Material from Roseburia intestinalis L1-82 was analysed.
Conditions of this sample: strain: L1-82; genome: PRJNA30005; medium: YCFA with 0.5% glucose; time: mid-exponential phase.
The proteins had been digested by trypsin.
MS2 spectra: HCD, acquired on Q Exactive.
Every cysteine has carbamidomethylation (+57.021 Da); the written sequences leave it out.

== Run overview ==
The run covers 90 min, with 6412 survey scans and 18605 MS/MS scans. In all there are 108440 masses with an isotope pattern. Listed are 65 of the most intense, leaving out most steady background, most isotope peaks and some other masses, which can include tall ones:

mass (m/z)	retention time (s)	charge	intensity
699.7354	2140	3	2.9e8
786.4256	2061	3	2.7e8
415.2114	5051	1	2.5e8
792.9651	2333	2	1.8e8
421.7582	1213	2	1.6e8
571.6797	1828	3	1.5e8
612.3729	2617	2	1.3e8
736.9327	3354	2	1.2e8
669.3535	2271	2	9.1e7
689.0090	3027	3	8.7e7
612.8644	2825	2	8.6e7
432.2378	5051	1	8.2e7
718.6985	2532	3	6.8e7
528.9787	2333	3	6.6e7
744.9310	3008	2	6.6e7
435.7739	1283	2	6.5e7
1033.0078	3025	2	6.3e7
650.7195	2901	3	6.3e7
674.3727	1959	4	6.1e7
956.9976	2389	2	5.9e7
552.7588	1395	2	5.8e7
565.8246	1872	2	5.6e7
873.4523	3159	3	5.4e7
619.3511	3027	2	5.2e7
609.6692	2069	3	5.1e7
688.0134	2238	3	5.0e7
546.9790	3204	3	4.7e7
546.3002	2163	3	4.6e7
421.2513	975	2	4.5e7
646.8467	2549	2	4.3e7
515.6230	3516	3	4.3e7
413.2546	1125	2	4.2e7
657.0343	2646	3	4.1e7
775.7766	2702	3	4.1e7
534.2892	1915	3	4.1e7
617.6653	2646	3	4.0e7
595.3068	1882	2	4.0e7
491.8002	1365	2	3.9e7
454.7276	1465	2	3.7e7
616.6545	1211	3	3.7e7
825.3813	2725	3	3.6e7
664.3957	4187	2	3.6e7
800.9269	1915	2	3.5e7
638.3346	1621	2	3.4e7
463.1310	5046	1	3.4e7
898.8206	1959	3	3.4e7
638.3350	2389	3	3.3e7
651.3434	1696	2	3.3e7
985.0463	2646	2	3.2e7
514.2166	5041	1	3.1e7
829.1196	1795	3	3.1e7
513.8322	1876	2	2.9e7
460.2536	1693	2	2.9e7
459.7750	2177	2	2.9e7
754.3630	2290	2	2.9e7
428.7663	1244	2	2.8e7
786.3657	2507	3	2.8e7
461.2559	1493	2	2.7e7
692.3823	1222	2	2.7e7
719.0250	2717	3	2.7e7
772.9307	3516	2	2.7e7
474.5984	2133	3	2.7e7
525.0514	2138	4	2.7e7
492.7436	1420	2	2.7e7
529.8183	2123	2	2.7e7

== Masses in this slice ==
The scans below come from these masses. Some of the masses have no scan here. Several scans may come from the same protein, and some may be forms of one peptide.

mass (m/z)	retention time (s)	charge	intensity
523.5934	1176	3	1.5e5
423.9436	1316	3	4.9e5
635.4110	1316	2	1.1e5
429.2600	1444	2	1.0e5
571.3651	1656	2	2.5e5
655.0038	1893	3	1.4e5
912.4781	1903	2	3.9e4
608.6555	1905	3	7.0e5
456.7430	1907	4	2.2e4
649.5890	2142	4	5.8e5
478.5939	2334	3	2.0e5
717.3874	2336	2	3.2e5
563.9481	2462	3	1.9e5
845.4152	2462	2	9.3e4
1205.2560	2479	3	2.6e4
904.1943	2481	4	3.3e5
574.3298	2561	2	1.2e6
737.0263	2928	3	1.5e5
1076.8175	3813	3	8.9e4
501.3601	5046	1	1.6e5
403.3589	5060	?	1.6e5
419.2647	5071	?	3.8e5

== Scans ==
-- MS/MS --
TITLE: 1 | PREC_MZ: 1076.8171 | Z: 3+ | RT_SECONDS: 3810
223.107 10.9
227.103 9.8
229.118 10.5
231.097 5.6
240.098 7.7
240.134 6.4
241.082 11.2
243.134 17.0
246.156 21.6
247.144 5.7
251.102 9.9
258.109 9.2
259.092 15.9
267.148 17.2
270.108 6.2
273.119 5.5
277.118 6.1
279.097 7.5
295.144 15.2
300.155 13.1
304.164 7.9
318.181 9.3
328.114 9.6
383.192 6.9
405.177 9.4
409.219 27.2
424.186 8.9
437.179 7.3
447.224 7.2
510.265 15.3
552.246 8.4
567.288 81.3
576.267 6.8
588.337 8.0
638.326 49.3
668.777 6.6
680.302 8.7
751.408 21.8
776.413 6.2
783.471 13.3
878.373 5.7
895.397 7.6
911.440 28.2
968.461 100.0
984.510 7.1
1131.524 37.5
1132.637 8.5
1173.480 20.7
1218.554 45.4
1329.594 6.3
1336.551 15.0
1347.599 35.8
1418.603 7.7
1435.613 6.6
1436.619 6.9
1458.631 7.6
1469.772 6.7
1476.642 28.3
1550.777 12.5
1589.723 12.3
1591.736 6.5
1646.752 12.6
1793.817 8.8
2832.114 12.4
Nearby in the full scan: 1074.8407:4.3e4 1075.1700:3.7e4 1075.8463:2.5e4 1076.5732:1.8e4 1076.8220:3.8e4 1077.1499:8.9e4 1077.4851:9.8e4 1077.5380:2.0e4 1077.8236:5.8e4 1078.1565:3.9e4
Annotated peaks: y_2 +AR = 246.16, y_3 +Y = 409.22, y_4 +T = 510.27, y_5 +G = 567.29, y_6 +A = 638.33, y_7 +L = 751.41, y_8 +C = 911.44, y_9 +G = 968.46, y_10 +Y = 1131.52, y_11 +S = 1218.55, y_12 +E = 1347.60, y_13 +E = 1476.64, y_14 +L = 1589.72, y_15 +G = 1646.75, y_16 +F = 1793.82, b_2 +FF = 295.14, b_3 +E = 424.19, b_4 +Q = 552.25, b_5 +Q = 680.30, b_7 +NT = 895.40, b_9 +YD = 1173.48, b_10 +Y = 1336.55, b_11 +V = 1435.61, y_12-H2O = 1329.59, y_13-H2O = 1458.63, b_7-NH3 = 878.37, a_2 = 267.15, internal SY-CO = 223.11, internal EE-CO = 231.10, internal EQ-H2O = 240.10, internal EE-H2O = 241.08, internal LE = 243.13, internal VF = 247.14, internal SY = 251.10, internal EQ = 258.11, internal EE = 259.09, internal FE = 277.12, internal YD = 279.10, internal GLE = 300.16, internal VFG = 304.16, internal FGL = 318.18, internal FEQ = 405.18, internal FGLE = 447.22, b_11 M+1 = 1436.62
First choice: FFEQQNTYDYVFGLEESYGCLAGTYAR (99%)

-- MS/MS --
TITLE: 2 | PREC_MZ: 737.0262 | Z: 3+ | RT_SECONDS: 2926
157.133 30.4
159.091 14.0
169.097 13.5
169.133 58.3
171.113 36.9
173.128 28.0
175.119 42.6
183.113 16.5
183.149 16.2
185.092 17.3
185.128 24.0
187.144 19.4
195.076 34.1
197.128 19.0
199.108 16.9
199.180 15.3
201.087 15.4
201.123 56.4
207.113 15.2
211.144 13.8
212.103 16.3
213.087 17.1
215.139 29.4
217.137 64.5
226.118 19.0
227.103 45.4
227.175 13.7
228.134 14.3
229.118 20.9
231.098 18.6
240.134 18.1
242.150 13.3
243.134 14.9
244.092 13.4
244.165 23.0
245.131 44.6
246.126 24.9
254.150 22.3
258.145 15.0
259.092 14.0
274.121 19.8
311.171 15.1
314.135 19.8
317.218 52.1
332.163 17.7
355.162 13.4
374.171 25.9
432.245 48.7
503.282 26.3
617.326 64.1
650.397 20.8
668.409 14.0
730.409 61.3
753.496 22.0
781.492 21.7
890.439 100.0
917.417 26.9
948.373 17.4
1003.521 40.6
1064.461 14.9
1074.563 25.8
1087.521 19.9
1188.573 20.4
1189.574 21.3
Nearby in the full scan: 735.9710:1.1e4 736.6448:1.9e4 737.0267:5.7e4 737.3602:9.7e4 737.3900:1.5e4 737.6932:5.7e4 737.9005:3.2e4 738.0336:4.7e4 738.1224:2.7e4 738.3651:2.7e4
Annotated peaks: y_3 +GIK = 317.22, y_4 +N[Deamidated] = 432.25, y_5 +A = 503.28, y_6 +N = 617.33, y_7 +L = 730.41, y_8 +C = 890.44, y_9 +L = 1003.52, y_10 +A = 1074.56, b_2 +IM = 245.13, b_3 +S = 332.16, b_9 = 1064.46, a_2 = 217.14, internal AN[Deamidated]G = 244.09, internal SPE = 314.14, internal PEF = 374.17
First choice: IMSPEFTEEAALCLNAN[Deamidated]GIK (99%)

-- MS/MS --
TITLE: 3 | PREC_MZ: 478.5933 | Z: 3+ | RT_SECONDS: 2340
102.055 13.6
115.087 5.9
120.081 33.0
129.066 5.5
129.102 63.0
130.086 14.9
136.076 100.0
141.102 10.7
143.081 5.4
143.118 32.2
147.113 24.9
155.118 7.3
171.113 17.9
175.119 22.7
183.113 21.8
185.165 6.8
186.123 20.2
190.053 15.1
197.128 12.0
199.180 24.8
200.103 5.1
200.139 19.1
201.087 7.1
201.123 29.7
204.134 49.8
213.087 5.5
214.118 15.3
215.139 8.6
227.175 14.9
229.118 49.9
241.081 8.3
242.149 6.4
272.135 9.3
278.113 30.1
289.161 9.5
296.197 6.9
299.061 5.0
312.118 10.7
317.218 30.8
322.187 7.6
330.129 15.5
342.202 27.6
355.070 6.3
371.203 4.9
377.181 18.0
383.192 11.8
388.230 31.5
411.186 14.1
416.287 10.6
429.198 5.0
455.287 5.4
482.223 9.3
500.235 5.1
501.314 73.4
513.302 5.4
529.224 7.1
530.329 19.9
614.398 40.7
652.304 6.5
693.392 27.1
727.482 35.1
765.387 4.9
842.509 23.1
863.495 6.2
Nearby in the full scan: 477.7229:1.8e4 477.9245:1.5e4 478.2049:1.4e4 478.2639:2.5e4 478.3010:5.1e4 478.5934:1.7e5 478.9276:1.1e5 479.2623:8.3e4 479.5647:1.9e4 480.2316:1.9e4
Annotated peaks: y_1 +K = 147.11, y_2 +G = 204.13, y_3 +I = 317.22, y_4 +V = 416.29, y_5 +N = 530.33, y_6 +Y = 693.39, y_8 +GL = 863.50, b_3 +EEA = 330.13, b_4 +V = 429.20, b_5 +A = 500.24, y_1-H2O = 129.10, y_1-NH3 = 130.09, y_2-H2O = 186.12, y_5-NH3 = 513.30, b_2-H2O = 241.08, b_3-H2O = 312.12, b_4-H2O = 411.19, b_5-H2O = 482.22, a_1 = 102.06, internal AAG = 200.10, internal AVA = 242.15, internal YNV = 377.18, imm(Y) = 136.08
First choice: EEAVAAGLYNVIGK (99%)
Probably mixed in: LDLLLVNR (2+, m/z 478.30): y_1 = 175.12, b_2 = 229.12, y_2 = 289.16, b_3 = 342.20, y_3 = 388.23, b_4 = 455.29, y_4 = 501.31, y_5 = 614.40, y_6 = 727.48, y_7 = 842.51

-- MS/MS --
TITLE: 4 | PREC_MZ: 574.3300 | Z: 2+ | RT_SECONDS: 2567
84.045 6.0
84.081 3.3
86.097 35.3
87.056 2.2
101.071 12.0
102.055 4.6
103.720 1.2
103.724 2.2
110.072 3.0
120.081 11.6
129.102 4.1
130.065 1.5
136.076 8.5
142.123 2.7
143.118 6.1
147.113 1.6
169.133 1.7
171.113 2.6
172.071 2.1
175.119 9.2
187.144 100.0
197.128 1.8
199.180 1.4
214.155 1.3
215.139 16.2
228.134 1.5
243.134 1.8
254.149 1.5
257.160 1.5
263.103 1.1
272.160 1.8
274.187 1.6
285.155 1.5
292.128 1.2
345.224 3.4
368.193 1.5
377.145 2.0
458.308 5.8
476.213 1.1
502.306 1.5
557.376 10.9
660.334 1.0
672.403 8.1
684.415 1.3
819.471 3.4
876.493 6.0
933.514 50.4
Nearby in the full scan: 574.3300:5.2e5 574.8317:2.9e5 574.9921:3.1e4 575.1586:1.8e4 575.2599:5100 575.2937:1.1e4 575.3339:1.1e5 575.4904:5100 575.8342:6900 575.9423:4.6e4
Annotated peaks: y_1 +R = 175.12, y_2 +V = 274.19, y_3 +A = 345.22, y_4 +L = 458.31, y_5 +V = 557.38, y_6 +D = 672.40, y_7 +F = 819.47, y_8 +G = 876.49, y_9 +G = 933.51, b_2 +TL = 215.14, b_3 +G = 272.16, y_2-NH3 = 257.16, b_2-H2O = 197.13, b_3-H2O = 254.15, a_2 = 187.14, internal LG-CO = 143.12, internal LG = 171.11, internal LGG = 228.13, internal FD = 263.10, internal GGFD = 377.15, imm(L/I) = 86.10, imm(F) = 120.08
First choice: TLGGFDVLAVR (99%)

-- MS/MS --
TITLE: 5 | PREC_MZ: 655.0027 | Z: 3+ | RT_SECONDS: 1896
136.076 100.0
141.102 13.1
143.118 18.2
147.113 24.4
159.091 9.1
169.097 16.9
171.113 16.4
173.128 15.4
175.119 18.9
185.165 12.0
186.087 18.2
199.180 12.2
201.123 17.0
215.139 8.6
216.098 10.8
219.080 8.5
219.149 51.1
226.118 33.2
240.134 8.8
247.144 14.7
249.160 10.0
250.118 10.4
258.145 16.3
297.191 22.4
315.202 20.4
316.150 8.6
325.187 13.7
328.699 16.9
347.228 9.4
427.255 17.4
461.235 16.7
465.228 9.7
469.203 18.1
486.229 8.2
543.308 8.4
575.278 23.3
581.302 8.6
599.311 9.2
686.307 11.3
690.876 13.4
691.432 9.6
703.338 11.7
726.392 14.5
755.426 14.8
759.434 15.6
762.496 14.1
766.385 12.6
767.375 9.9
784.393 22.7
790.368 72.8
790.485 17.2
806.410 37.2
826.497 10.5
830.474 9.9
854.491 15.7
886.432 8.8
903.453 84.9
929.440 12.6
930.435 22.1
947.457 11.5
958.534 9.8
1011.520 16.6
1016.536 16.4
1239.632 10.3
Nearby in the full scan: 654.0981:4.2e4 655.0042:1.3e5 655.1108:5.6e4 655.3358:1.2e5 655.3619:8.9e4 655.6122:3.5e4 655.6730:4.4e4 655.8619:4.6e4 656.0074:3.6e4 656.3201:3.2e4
Annotated peaks: y_1 +K = 147.11, y_4 +GQE = 461.24, y_5 +N = 575.28, y_6 +Q = 703.34, y_7 +S = 790.37, y_8 +I = 903.45, y_9 +I = 1016.54, b_5 = 486.23, b_6 +L = 599.31, b_8 +AN = 784.39, b_9 +Y = 947.46, y_2-H2O = 258.15, y_6-NH3 = 686.31, y_8-NH3 = 886.43, b_5-NH3 = 469.20, b_6-H2O = 581.30, b_8-H2O = 766.39, b_8-NH3 = 767.38, b_9-H2O = 929.44, b_9-NH3 = 930.44, internal GL-CO = 143.12, internal GL = 171.11, internal IS-CO = 173.13, internal QG = 186.09, internal IS = 201.12, internal SQ = 216.10, imm(Y) = 136.08
First choice: QATQGLANYIISQNGQEK (99%)

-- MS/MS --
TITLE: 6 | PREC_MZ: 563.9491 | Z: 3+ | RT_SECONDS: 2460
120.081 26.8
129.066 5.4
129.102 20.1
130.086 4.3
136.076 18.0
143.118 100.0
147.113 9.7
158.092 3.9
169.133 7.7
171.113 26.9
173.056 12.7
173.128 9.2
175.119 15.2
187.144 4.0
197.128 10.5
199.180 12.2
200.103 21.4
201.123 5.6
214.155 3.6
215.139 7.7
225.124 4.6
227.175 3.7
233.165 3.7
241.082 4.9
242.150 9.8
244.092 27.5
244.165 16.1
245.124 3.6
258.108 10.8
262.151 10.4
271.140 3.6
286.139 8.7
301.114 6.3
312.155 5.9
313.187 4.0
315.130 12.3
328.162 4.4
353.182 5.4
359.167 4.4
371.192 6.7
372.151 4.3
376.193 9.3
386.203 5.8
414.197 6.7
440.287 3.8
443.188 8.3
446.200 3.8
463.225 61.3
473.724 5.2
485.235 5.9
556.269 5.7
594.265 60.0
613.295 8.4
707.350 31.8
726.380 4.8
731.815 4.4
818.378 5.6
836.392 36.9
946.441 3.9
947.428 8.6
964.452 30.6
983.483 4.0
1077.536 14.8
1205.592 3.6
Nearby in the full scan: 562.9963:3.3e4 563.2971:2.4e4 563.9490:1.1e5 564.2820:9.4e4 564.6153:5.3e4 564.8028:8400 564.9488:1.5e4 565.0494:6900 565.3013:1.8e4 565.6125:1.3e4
Annotated peaks: y_1 +R = 175.12, y_2 +S = 262.15, y_3 +N = 376.19, y_4 +S = 463.23, y_5 +M = 594.27, y_6 +L = 707.35, y_7 +E = 836.39, y_8 +Q = 964.45, y_9 +I = 1077.54, y_10 +Q = 1205.59, b_2 +GI = 171.11, b_3 +D = 286.14, b_5 +GA = 414.20, b_6 +A = 485.24, b_7 +Q = 613.30, b_8 +I = 726.38, b_10 +QE = 983.48, y_1-NH3 = 158.09, y_2-NH3 = 245.12, y_3-NH3 = 359.17, y_4-NH3 = 446.20, y_7-H2O = 818.38, y_8-H2O = 946.44, y_8-NH3 = 947.43, y_8-H2O 2+ = 473.72, a_2 = 143.12, a_5 = 386.20, internal GA = 129.07, internal DG = 173.06, internal AQ = 200.10, internal QI-CO = 214.16, internal QI = 242.15, internal DGA = 244.09, internal QE = 258.11, internal AAQ = 271.14, internal AQI = 313.19, internal DGAA = 315.13, internal GAAQ = 328.16, internal IQE-H2O = 353.18, internal IQE = 371.19
First choice: GIDGAAQIQELMSNSR (99%)

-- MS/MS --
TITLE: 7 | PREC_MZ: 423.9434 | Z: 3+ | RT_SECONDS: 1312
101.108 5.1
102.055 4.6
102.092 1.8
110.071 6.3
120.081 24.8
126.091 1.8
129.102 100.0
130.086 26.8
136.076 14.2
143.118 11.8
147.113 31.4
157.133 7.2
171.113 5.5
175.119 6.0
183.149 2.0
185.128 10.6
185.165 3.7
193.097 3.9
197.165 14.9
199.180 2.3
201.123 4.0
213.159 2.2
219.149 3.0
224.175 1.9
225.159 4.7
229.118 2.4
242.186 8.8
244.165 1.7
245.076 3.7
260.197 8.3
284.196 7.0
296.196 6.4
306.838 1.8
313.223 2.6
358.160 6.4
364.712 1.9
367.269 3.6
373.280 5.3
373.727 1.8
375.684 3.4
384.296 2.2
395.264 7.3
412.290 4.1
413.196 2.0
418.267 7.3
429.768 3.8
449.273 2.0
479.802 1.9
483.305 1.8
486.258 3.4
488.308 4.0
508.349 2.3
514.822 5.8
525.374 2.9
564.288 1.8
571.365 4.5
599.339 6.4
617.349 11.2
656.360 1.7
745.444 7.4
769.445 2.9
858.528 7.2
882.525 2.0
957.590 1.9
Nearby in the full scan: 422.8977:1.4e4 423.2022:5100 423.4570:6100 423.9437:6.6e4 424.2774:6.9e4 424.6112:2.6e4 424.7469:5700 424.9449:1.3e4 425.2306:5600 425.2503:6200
Annotated peaks: y_1 +K = 147.11, y_2 +L = 260.20, y_3 +L = 373.28, y_4 +D = 488.31, y_5 +E = 617.35, y_6 +K = 745.44, y_7 +L = 858.53, y_7 2+ = 429.77, y_8 +V = 957.59, y_9 2+ +A = 514.82, y_10 2+ +L = 571.37, b_2 +KL = 242.19, b_3 +A = 313.22, b_4 +V = 412.29, b_5 +L = 525.37, b_8 2+ +KED = 449.27, y_1-H2O = 129.10, y_1-NH3 = 130.09, y_5-H2O = 599.34, y_6-NH3 2+ = 364.71, b_2-H2O = 224.18, b_2-NH3 = 225.16, b_3-NH3 = 296.20, b_4-NH3 = 395.26, b_5-NH3 = 508.35, a_1 = 101.11, a_4 = 384.30, prec-NH3 3+ = 418.27, internal LAV = 284.20, internal EDL = 358.16, internal LKED = 486.26, imm(E) = 102.06
First choice: KLAVLKEDLLK (99%)

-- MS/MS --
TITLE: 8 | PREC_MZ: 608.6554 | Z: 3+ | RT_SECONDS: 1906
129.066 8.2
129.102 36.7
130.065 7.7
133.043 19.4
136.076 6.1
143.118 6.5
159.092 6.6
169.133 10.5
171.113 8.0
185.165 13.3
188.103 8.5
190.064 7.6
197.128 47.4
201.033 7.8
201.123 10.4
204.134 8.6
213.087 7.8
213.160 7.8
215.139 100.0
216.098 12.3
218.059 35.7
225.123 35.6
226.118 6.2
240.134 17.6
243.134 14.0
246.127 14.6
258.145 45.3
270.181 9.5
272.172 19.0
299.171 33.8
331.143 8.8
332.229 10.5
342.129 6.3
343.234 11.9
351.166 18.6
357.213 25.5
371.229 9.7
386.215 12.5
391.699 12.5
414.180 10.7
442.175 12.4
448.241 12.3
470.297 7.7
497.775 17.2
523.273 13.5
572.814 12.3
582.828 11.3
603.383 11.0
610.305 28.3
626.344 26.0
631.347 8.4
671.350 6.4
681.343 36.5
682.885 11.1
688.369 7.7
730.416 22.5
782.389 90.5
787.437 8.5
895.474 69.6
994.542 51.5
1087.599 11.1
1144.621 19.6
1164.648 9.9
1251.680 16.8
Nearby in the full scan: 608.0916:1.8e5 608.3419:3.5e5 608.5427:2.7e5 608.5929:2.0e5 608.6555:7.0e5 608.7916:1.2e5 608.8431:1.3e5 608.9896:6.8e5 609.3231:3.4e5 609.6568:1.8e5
Annotated peaks: y_2 +PR = 272.17, y_3 +N = 386.22, y_4 +H = 523.27, y_5 +S = 610.31, y_6 +A = 681.34, y_7 +T = 782.39, y_7 2+ = 391.70, y_8 +I = 895.47, y_8 2+ = 448.24, y_9 +V = 994.54, y_9 2+ = 497.78, y_11 +GI = 1164.65, y_11 2+ = 582.83, y_12 +S = 1251.68, y_12 2+ = 626.34, y_13 2+ +I = 682.89, b_2 +EL = 243.13, b_2-H2O = 225.12, b_4-H2O = 442.18, a_2 = 215.14, internal LG-CO = 143.12, internal LG = 171.11, internal IV-CO = 185.17, internal GC-CO = 190.06, internal IS = 201.12, internal IV = 213.16, internal GC = 218.06, internal ISG-H2O = 240.13, internal ISG = 258.15, internal GIV = 270.18, internal LGC = 331.14, internal SGIV = 357.21, internal ISGI = 371.23, imm(C(cam)) = 133.04
First choice: ELGCISGIVITASHNPR (99%)

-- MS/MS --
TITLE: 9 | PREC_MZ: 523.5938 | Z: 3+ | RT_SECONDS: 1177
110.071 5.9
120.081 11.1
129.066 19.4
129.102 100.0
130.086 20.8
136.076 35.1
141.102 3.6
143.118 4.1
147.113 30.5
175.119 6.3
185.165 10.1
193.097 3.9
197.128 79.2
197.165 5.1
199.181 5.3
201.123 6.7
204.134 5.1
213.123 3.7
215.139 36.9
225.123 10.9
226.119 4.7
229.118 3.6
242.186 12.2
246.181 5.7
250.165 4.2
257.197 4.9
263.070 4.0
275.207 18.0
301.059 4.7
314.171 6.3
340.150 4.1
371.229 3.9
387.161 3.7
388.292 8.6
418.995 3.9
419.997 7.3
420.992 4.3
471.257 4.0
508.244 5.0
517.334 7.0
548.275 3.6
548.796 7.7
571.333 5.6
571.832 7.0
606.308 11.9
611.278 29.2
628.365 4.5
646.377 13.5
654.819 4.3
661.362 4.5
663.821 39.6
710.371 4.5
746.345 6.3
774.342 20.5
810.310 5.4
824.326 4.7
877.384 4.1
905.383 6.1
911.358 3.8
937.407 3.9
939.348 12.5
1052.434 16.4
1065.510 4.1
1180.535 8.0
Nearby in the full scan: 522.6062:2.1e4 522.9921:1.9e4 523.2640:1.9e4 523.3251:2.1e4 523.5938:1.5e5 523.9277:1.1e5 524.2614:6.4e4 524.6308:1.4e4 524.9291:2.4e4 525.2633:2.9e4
Annotated peaks: y_1 +K = 147.11, y_2 +K = 275.21, y_3 +L = 388.29, y_4 +E = 517.33, y_5 +E = 646.38, y_8 2+ +RYM = 548.80, y_9 2+ +D = 606.31, y_10 2+ +D = 663.82, b_8 = 1052.43, y_1-H2O = 129.10, y_1-NH3 = 130.09, y_2-H2O = 257.20, y_4-H2O 2+ = 250.17, y_5-H2O = 628.37, y_10-H2O 2+ = 654.82, b_2-H2O = 225.12, b_3-H2O = 340.15, b_5-H2O = 611.28, b_6-H2O = 774.34, b_7-H2O = 905.38, a_2 = 215.14, internal ID-CO = 201.12, internal ID = 229.12, internal LK = 242.19, internal ELK = 371.23, internal DDR = 387.16, imm(Y) = 136.08
First choice: EIDDRYMEELKK (99%)

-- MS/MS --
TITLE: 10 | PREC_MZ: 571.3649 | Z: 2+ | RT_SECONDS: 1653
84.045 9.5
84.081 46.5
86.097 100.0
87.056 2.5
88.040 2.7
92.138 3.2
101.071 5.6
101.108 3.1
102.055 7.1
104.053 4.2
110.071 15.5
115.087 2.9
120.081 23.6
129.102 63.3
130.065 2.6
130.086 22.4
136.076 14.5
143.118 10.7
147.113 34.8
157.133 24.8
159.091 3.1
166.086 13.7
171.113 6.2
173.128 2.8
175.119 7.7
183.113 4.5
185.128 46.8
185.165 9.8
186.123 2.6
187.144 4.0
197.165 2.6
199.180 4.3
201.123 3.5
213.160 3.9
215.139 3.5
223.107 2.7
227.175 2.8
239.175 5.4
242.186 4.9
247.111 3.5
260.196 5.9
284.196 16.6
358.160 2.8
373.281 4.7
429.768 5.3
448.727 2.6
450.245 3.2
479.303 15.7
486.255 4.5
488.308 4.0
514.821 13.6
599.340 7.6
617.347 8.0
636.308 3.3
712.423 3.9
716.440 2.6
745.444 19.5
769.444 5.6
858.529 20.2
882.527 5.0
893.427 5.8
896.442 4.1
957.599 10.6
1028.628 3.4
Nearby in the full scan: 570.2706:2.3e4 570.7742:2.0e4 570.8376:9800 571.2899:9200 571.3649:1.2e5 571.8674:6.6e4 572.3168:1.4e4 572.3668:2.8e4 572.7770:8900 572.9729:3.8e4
Relative to scan 7, this peptide measures about 128.09 Da lighter. The peaks in common include that scan's y_3, y_4, y_5, y_6, y_7, y_7 2+, y_8 and y_9 2+. Moved by the same mass: that scan's b_3 to 185.13 (b_2 here), b_4 to 284.20 (b_3 here).
Annotated peaks: y_1 +K = 147.11, y_2 +L = 260.20, y_3 +L = 373.28, y_4 +D = 488.31, y_5 +E = 617.35, y_6 +K = 745.44, y_7 +L = 858.53, y_7 2+ = 429.77, y_8 +V = 957.60, y_8 2+ = 479.30, y_9 +A = 1028.63, y_9 2+ = 514.82, b_2 +LA = 185.13, b_3 +V = 284.20, b_7 = 769.44, b_8 +L = 882.53, y_1-H2O = 129.10, y_1-NH3 = 130.09, y_2-H2O = 242.19, y_5-H2O = 599.34, a_2 = 157.13, internal AV-CO = 143.12, internal AV = 171.11, internal VL-CO = 185.17, internal LL-CO = 199.18, internal VL = 213.16, internal LL = 227.18, internal EDL = 358.16, internal LKED = 486.26, imm(E-H2O) = 84.05, imm(K-NH3) = 84.08, imm(L/I) = 86.10, imm(D) = 88.04, imm(K) = 101.11, imm(E) = 102.06
First choice: LAVLKEDLLK (99%)

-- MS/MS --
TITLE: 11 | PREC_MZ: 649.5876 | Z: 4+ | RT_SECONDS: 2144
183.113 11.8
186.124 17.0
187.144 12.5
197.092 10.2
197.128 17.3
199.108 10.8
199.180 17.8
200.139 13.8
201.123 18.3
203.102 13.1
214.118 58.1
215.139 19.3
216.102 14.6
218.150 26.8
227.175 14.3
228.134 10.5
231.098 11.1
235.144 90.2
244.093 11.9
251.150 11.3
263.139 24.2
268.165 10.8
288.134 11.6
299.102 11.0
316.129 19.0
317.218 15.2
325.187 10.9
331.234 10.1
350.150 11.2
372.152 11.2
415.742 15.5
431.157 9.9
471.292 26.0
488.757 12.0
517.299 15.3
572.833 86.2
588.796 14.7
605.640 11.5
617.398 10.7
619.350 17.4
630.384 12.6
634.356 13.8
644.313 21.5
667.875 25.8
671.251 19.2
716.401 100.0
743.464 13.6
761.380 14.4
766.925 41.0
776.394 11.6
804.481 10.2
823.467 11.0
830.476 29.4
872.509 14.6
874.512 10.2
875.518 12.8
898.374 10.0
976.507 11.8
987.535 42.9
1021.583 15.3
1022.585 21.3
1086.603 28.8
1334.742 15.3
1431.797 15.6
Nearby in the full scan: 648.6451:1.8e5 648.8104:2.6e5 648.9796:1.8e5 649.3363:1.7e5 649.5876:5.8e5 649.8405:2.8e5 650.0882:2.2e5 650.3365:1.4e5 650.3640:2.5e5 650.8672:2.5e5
Annotated peaks: y_2 +AK = 218.15, y_3 +V = 317.22, y_5 +AE = 517.30, y_6 +L = 630.38, y_7 +I = 743.46, y_11 2+ = 619.35, y_12 +P = 1334.74, y_12 2+ = 667.88, y_13 +P = 1431.80, y_13 2+ = 716.40, y_14 2+ +T = 766.93, y_15 2+ +I = 823.47, b_2 +VY = 263.14, y_2-H2O = 200.14, y_2-NH3 = 201.12, a_2 = 235.14, internal DGA = 244.09, internal DGAQ = 372.15, internal WED = 431.16
First choice: VYWEDGAQITPPHDKNILAEVAK picked at isotope +1 (95%)

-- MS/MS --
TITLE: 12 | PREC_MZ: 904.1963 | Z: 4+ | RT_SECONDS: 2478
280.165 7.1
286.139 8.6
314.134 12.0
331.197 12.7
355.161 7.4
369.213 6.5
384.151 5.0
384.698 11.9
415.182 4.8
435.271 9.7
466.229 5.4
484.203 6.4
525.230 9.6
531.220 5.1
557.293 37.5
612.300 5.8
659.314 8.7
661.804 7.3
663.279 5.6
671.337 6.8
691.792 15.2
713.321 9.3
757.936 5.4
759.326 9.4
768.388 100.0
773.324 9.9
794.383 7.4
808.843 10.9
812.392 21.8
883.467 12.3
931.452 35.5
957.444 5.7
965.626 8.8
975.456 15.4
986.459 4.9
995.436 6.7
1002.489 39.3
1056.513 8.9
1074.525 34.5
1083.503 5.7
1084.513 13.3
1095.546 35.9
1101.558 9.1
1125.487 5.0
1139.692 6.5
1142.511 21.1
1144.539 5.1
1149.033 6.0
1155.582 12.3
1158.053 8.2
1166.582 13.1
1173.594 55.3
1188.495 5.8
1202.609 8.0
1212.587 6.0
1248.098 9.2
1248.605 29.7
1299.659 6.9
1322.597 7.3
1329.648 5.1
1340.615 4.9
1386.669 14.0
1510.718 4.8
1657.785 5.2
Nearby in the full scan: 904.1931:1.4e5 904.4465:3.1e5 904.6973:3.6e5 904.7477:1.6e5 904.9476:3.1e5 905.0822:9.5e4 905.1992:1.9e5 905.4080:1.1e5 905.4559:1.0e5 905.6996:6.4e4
Annotated peaks: y_3 +SPK = 331.20, y_5 +PE = 557.29, y_6 +N = 671.34, y_7 +P = 768.39, y_7 2+ = 384.70, y_8 +Y = 931.45, y_8 2+ = 466.23, y_9 +A = 1002.49, y_10 +V = 1101.56, y_11 +T = 1202.61, y_12 +P = 1299.66, y_28 3+ = 1056.51, b_6 = 713.32, b_7 +V = 812.39, b_8 +Y = 975.46, b_9 +V = 1074.53, b_10 +V = 1173.59, b_19 2+ = 1084.51, b_20 2+ +F = 1158.05, b_7-H2O = 794.38, b_8-H2O = 957.44, b_10-H2O = 1155.58, b_13-NH3 = 1510.72, b_22-H2O 2+ = 1248.10, internal PES = 314.13, internal PEQ = 355.16, internal PTVA = 369.21, internal PDGN = 384.15, internal PEQE = 484.20, internal PNPES = 525.23, internal PDGNF = 531.22, internal PEQEK = 612.30
First choice: ELGFEHVYVVPEQEKPDGNFPTVAYPNPESPK (99%)

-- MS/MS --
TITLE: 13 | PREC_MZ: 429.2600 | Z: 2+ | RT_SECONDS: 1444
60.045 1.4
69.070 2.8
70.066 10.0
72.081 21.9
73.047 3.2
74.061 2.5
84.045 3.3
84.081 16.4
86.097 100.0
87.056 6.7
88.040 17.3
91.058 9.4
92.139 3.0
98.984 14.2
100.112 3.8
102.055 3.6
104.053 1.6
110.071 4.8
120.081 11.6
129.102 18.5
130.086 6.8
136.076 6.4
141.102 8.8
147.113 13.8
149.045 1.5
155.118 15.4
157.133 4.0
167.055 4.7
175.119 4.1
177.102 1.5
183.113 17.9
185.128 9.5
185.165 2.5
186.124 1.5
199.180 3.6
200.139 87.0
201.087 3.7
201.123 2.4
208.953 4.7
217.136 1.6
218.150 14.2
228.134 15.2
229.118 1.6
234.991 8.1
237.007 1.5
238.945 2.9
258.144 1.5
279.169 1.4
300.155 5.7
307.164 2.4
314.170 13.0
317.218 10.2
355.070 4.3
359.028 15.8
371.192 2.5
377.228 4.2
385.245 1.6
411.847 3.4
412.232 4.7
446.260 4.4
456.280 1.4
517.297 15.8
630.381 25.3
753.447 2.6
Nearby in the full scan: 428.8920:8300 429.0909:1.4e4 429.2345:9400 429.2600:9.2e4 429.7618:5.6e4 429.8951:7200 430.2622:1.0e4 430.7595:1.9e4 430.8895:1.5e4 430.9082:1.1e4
Annotated peaks: y_1 +K = 147.11, y_2 +A = 218.15, y_3 +V = 317.22, y_4 +E = 446.26, y_5 +A = 517.30, y_6 +L = 630.38, b_2 +NI = 228.13, y_1-H2O = 129.10, y_1-NH3 = 130.09, y_2-NH3 = 201.12, a_1 = 87.06, a_2 = 200.14, internal LA-CO = 157.13, internal LA = 185.13, internal AE = 201.09, internal EV = 229.12, internal AEV = 300.16, internal LAE = 314.17, internal AEVA = 371.19, imm(V) = 72.08, imm(E-H2O) = 84.05, imm(K-NH3) = 84.08, imm(L/I) = 86.10, imm(E) = 102.06
First choice: NILAEVAK (99%)

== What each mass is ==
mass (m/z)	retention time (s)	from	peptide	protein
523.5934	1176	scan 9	EIDDRYMEELKK	Phosphoglucomutase (C7G6G9)
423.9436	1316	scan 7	KLAVLKEDLLK	Phosphoglucomutase (C7G6G9)
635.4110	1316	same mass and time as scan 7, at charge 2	KLAVLKEDLLK	Phosphoglucomutase (C7G6G9)
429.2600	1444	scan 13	NILAEVAK	Phosphoglucomutase (C7G6G9)
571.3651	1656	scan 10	LAVLKEDLLK	Phosphoglucomutase (C7G6G9)
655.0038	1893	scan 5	QATQGLANYIISQNGQEK	Phosphoglucomutase (C7G6G9)
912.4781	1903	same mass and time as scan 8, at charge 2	ELGCISGIVITASHNPR	Phosphoglucomutase (C7G6G9)
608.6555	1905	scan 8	ELGCISGIVITASHNPR	Phosphoglucomutase (C7G6G9)
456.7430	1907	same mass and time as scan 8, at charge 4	ELGCISGIVITASHNPR	Phosphoglucomutase (C7G6G9)
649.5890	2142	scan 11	VYWEDGAQITPPHDKNILAEVAK picked at isotope +1	Phosphoglucomutase (C7G6G9)
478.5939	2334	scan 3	EEAVAAGLYNVIGK	Phosphoglucomutase (C7G6G9)
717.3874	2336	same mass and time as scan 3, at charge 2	EEAVAAGLYNVIGK	Phosphoglucomutase (C7G6G9)
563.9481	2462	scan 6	GIDGAAQIQELMSNSR	Phosphoglucomutase (C7G6G9)
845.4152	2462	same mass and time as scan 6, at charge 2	GIDGAAQIQELMSNSR	Phosphoglucomutase (C7G6G9)
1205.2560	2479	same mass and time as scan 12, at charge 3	ELGFEHVYVVPEQEKPDGNFPTVAYPNPESPK	Phosphoglucomutase (C7G6G9)
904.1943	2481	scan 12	ELGFEHVYVVPEQEKPDGNFPTVAYPNPESPK	Phosphoglucomutase (C7G6G9)
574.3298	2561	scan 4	TLGGFDVLAVR	Phosphoglucomutase (C7G6G9)
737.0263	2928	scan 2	IMSPEFTEEAALCLNAN[Deamidated]GIK	Phosphoglucomutase (C7G6G9)
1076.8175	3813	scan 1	FFEQQNTYDYVFGLEESYGCLAGTYAR	Phosphoglucomutase (C7G6G9)
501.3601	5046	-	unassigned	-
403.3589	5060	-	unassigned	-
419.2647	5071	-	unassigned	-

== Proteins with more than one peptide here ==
- Scans 1, 2, 3, 4, 5, 6, 7, 8, 9, 10, 11, 12 and 13: 13 peptides of Phosphoglucomutase (pgcA_1, C7G6G9). These scans cover residues 68-85, 95-114, 133-149, 156-178, 191-216, 252-283, 391-417, 467-482, 488-498 and 562-572 of its 572 residues.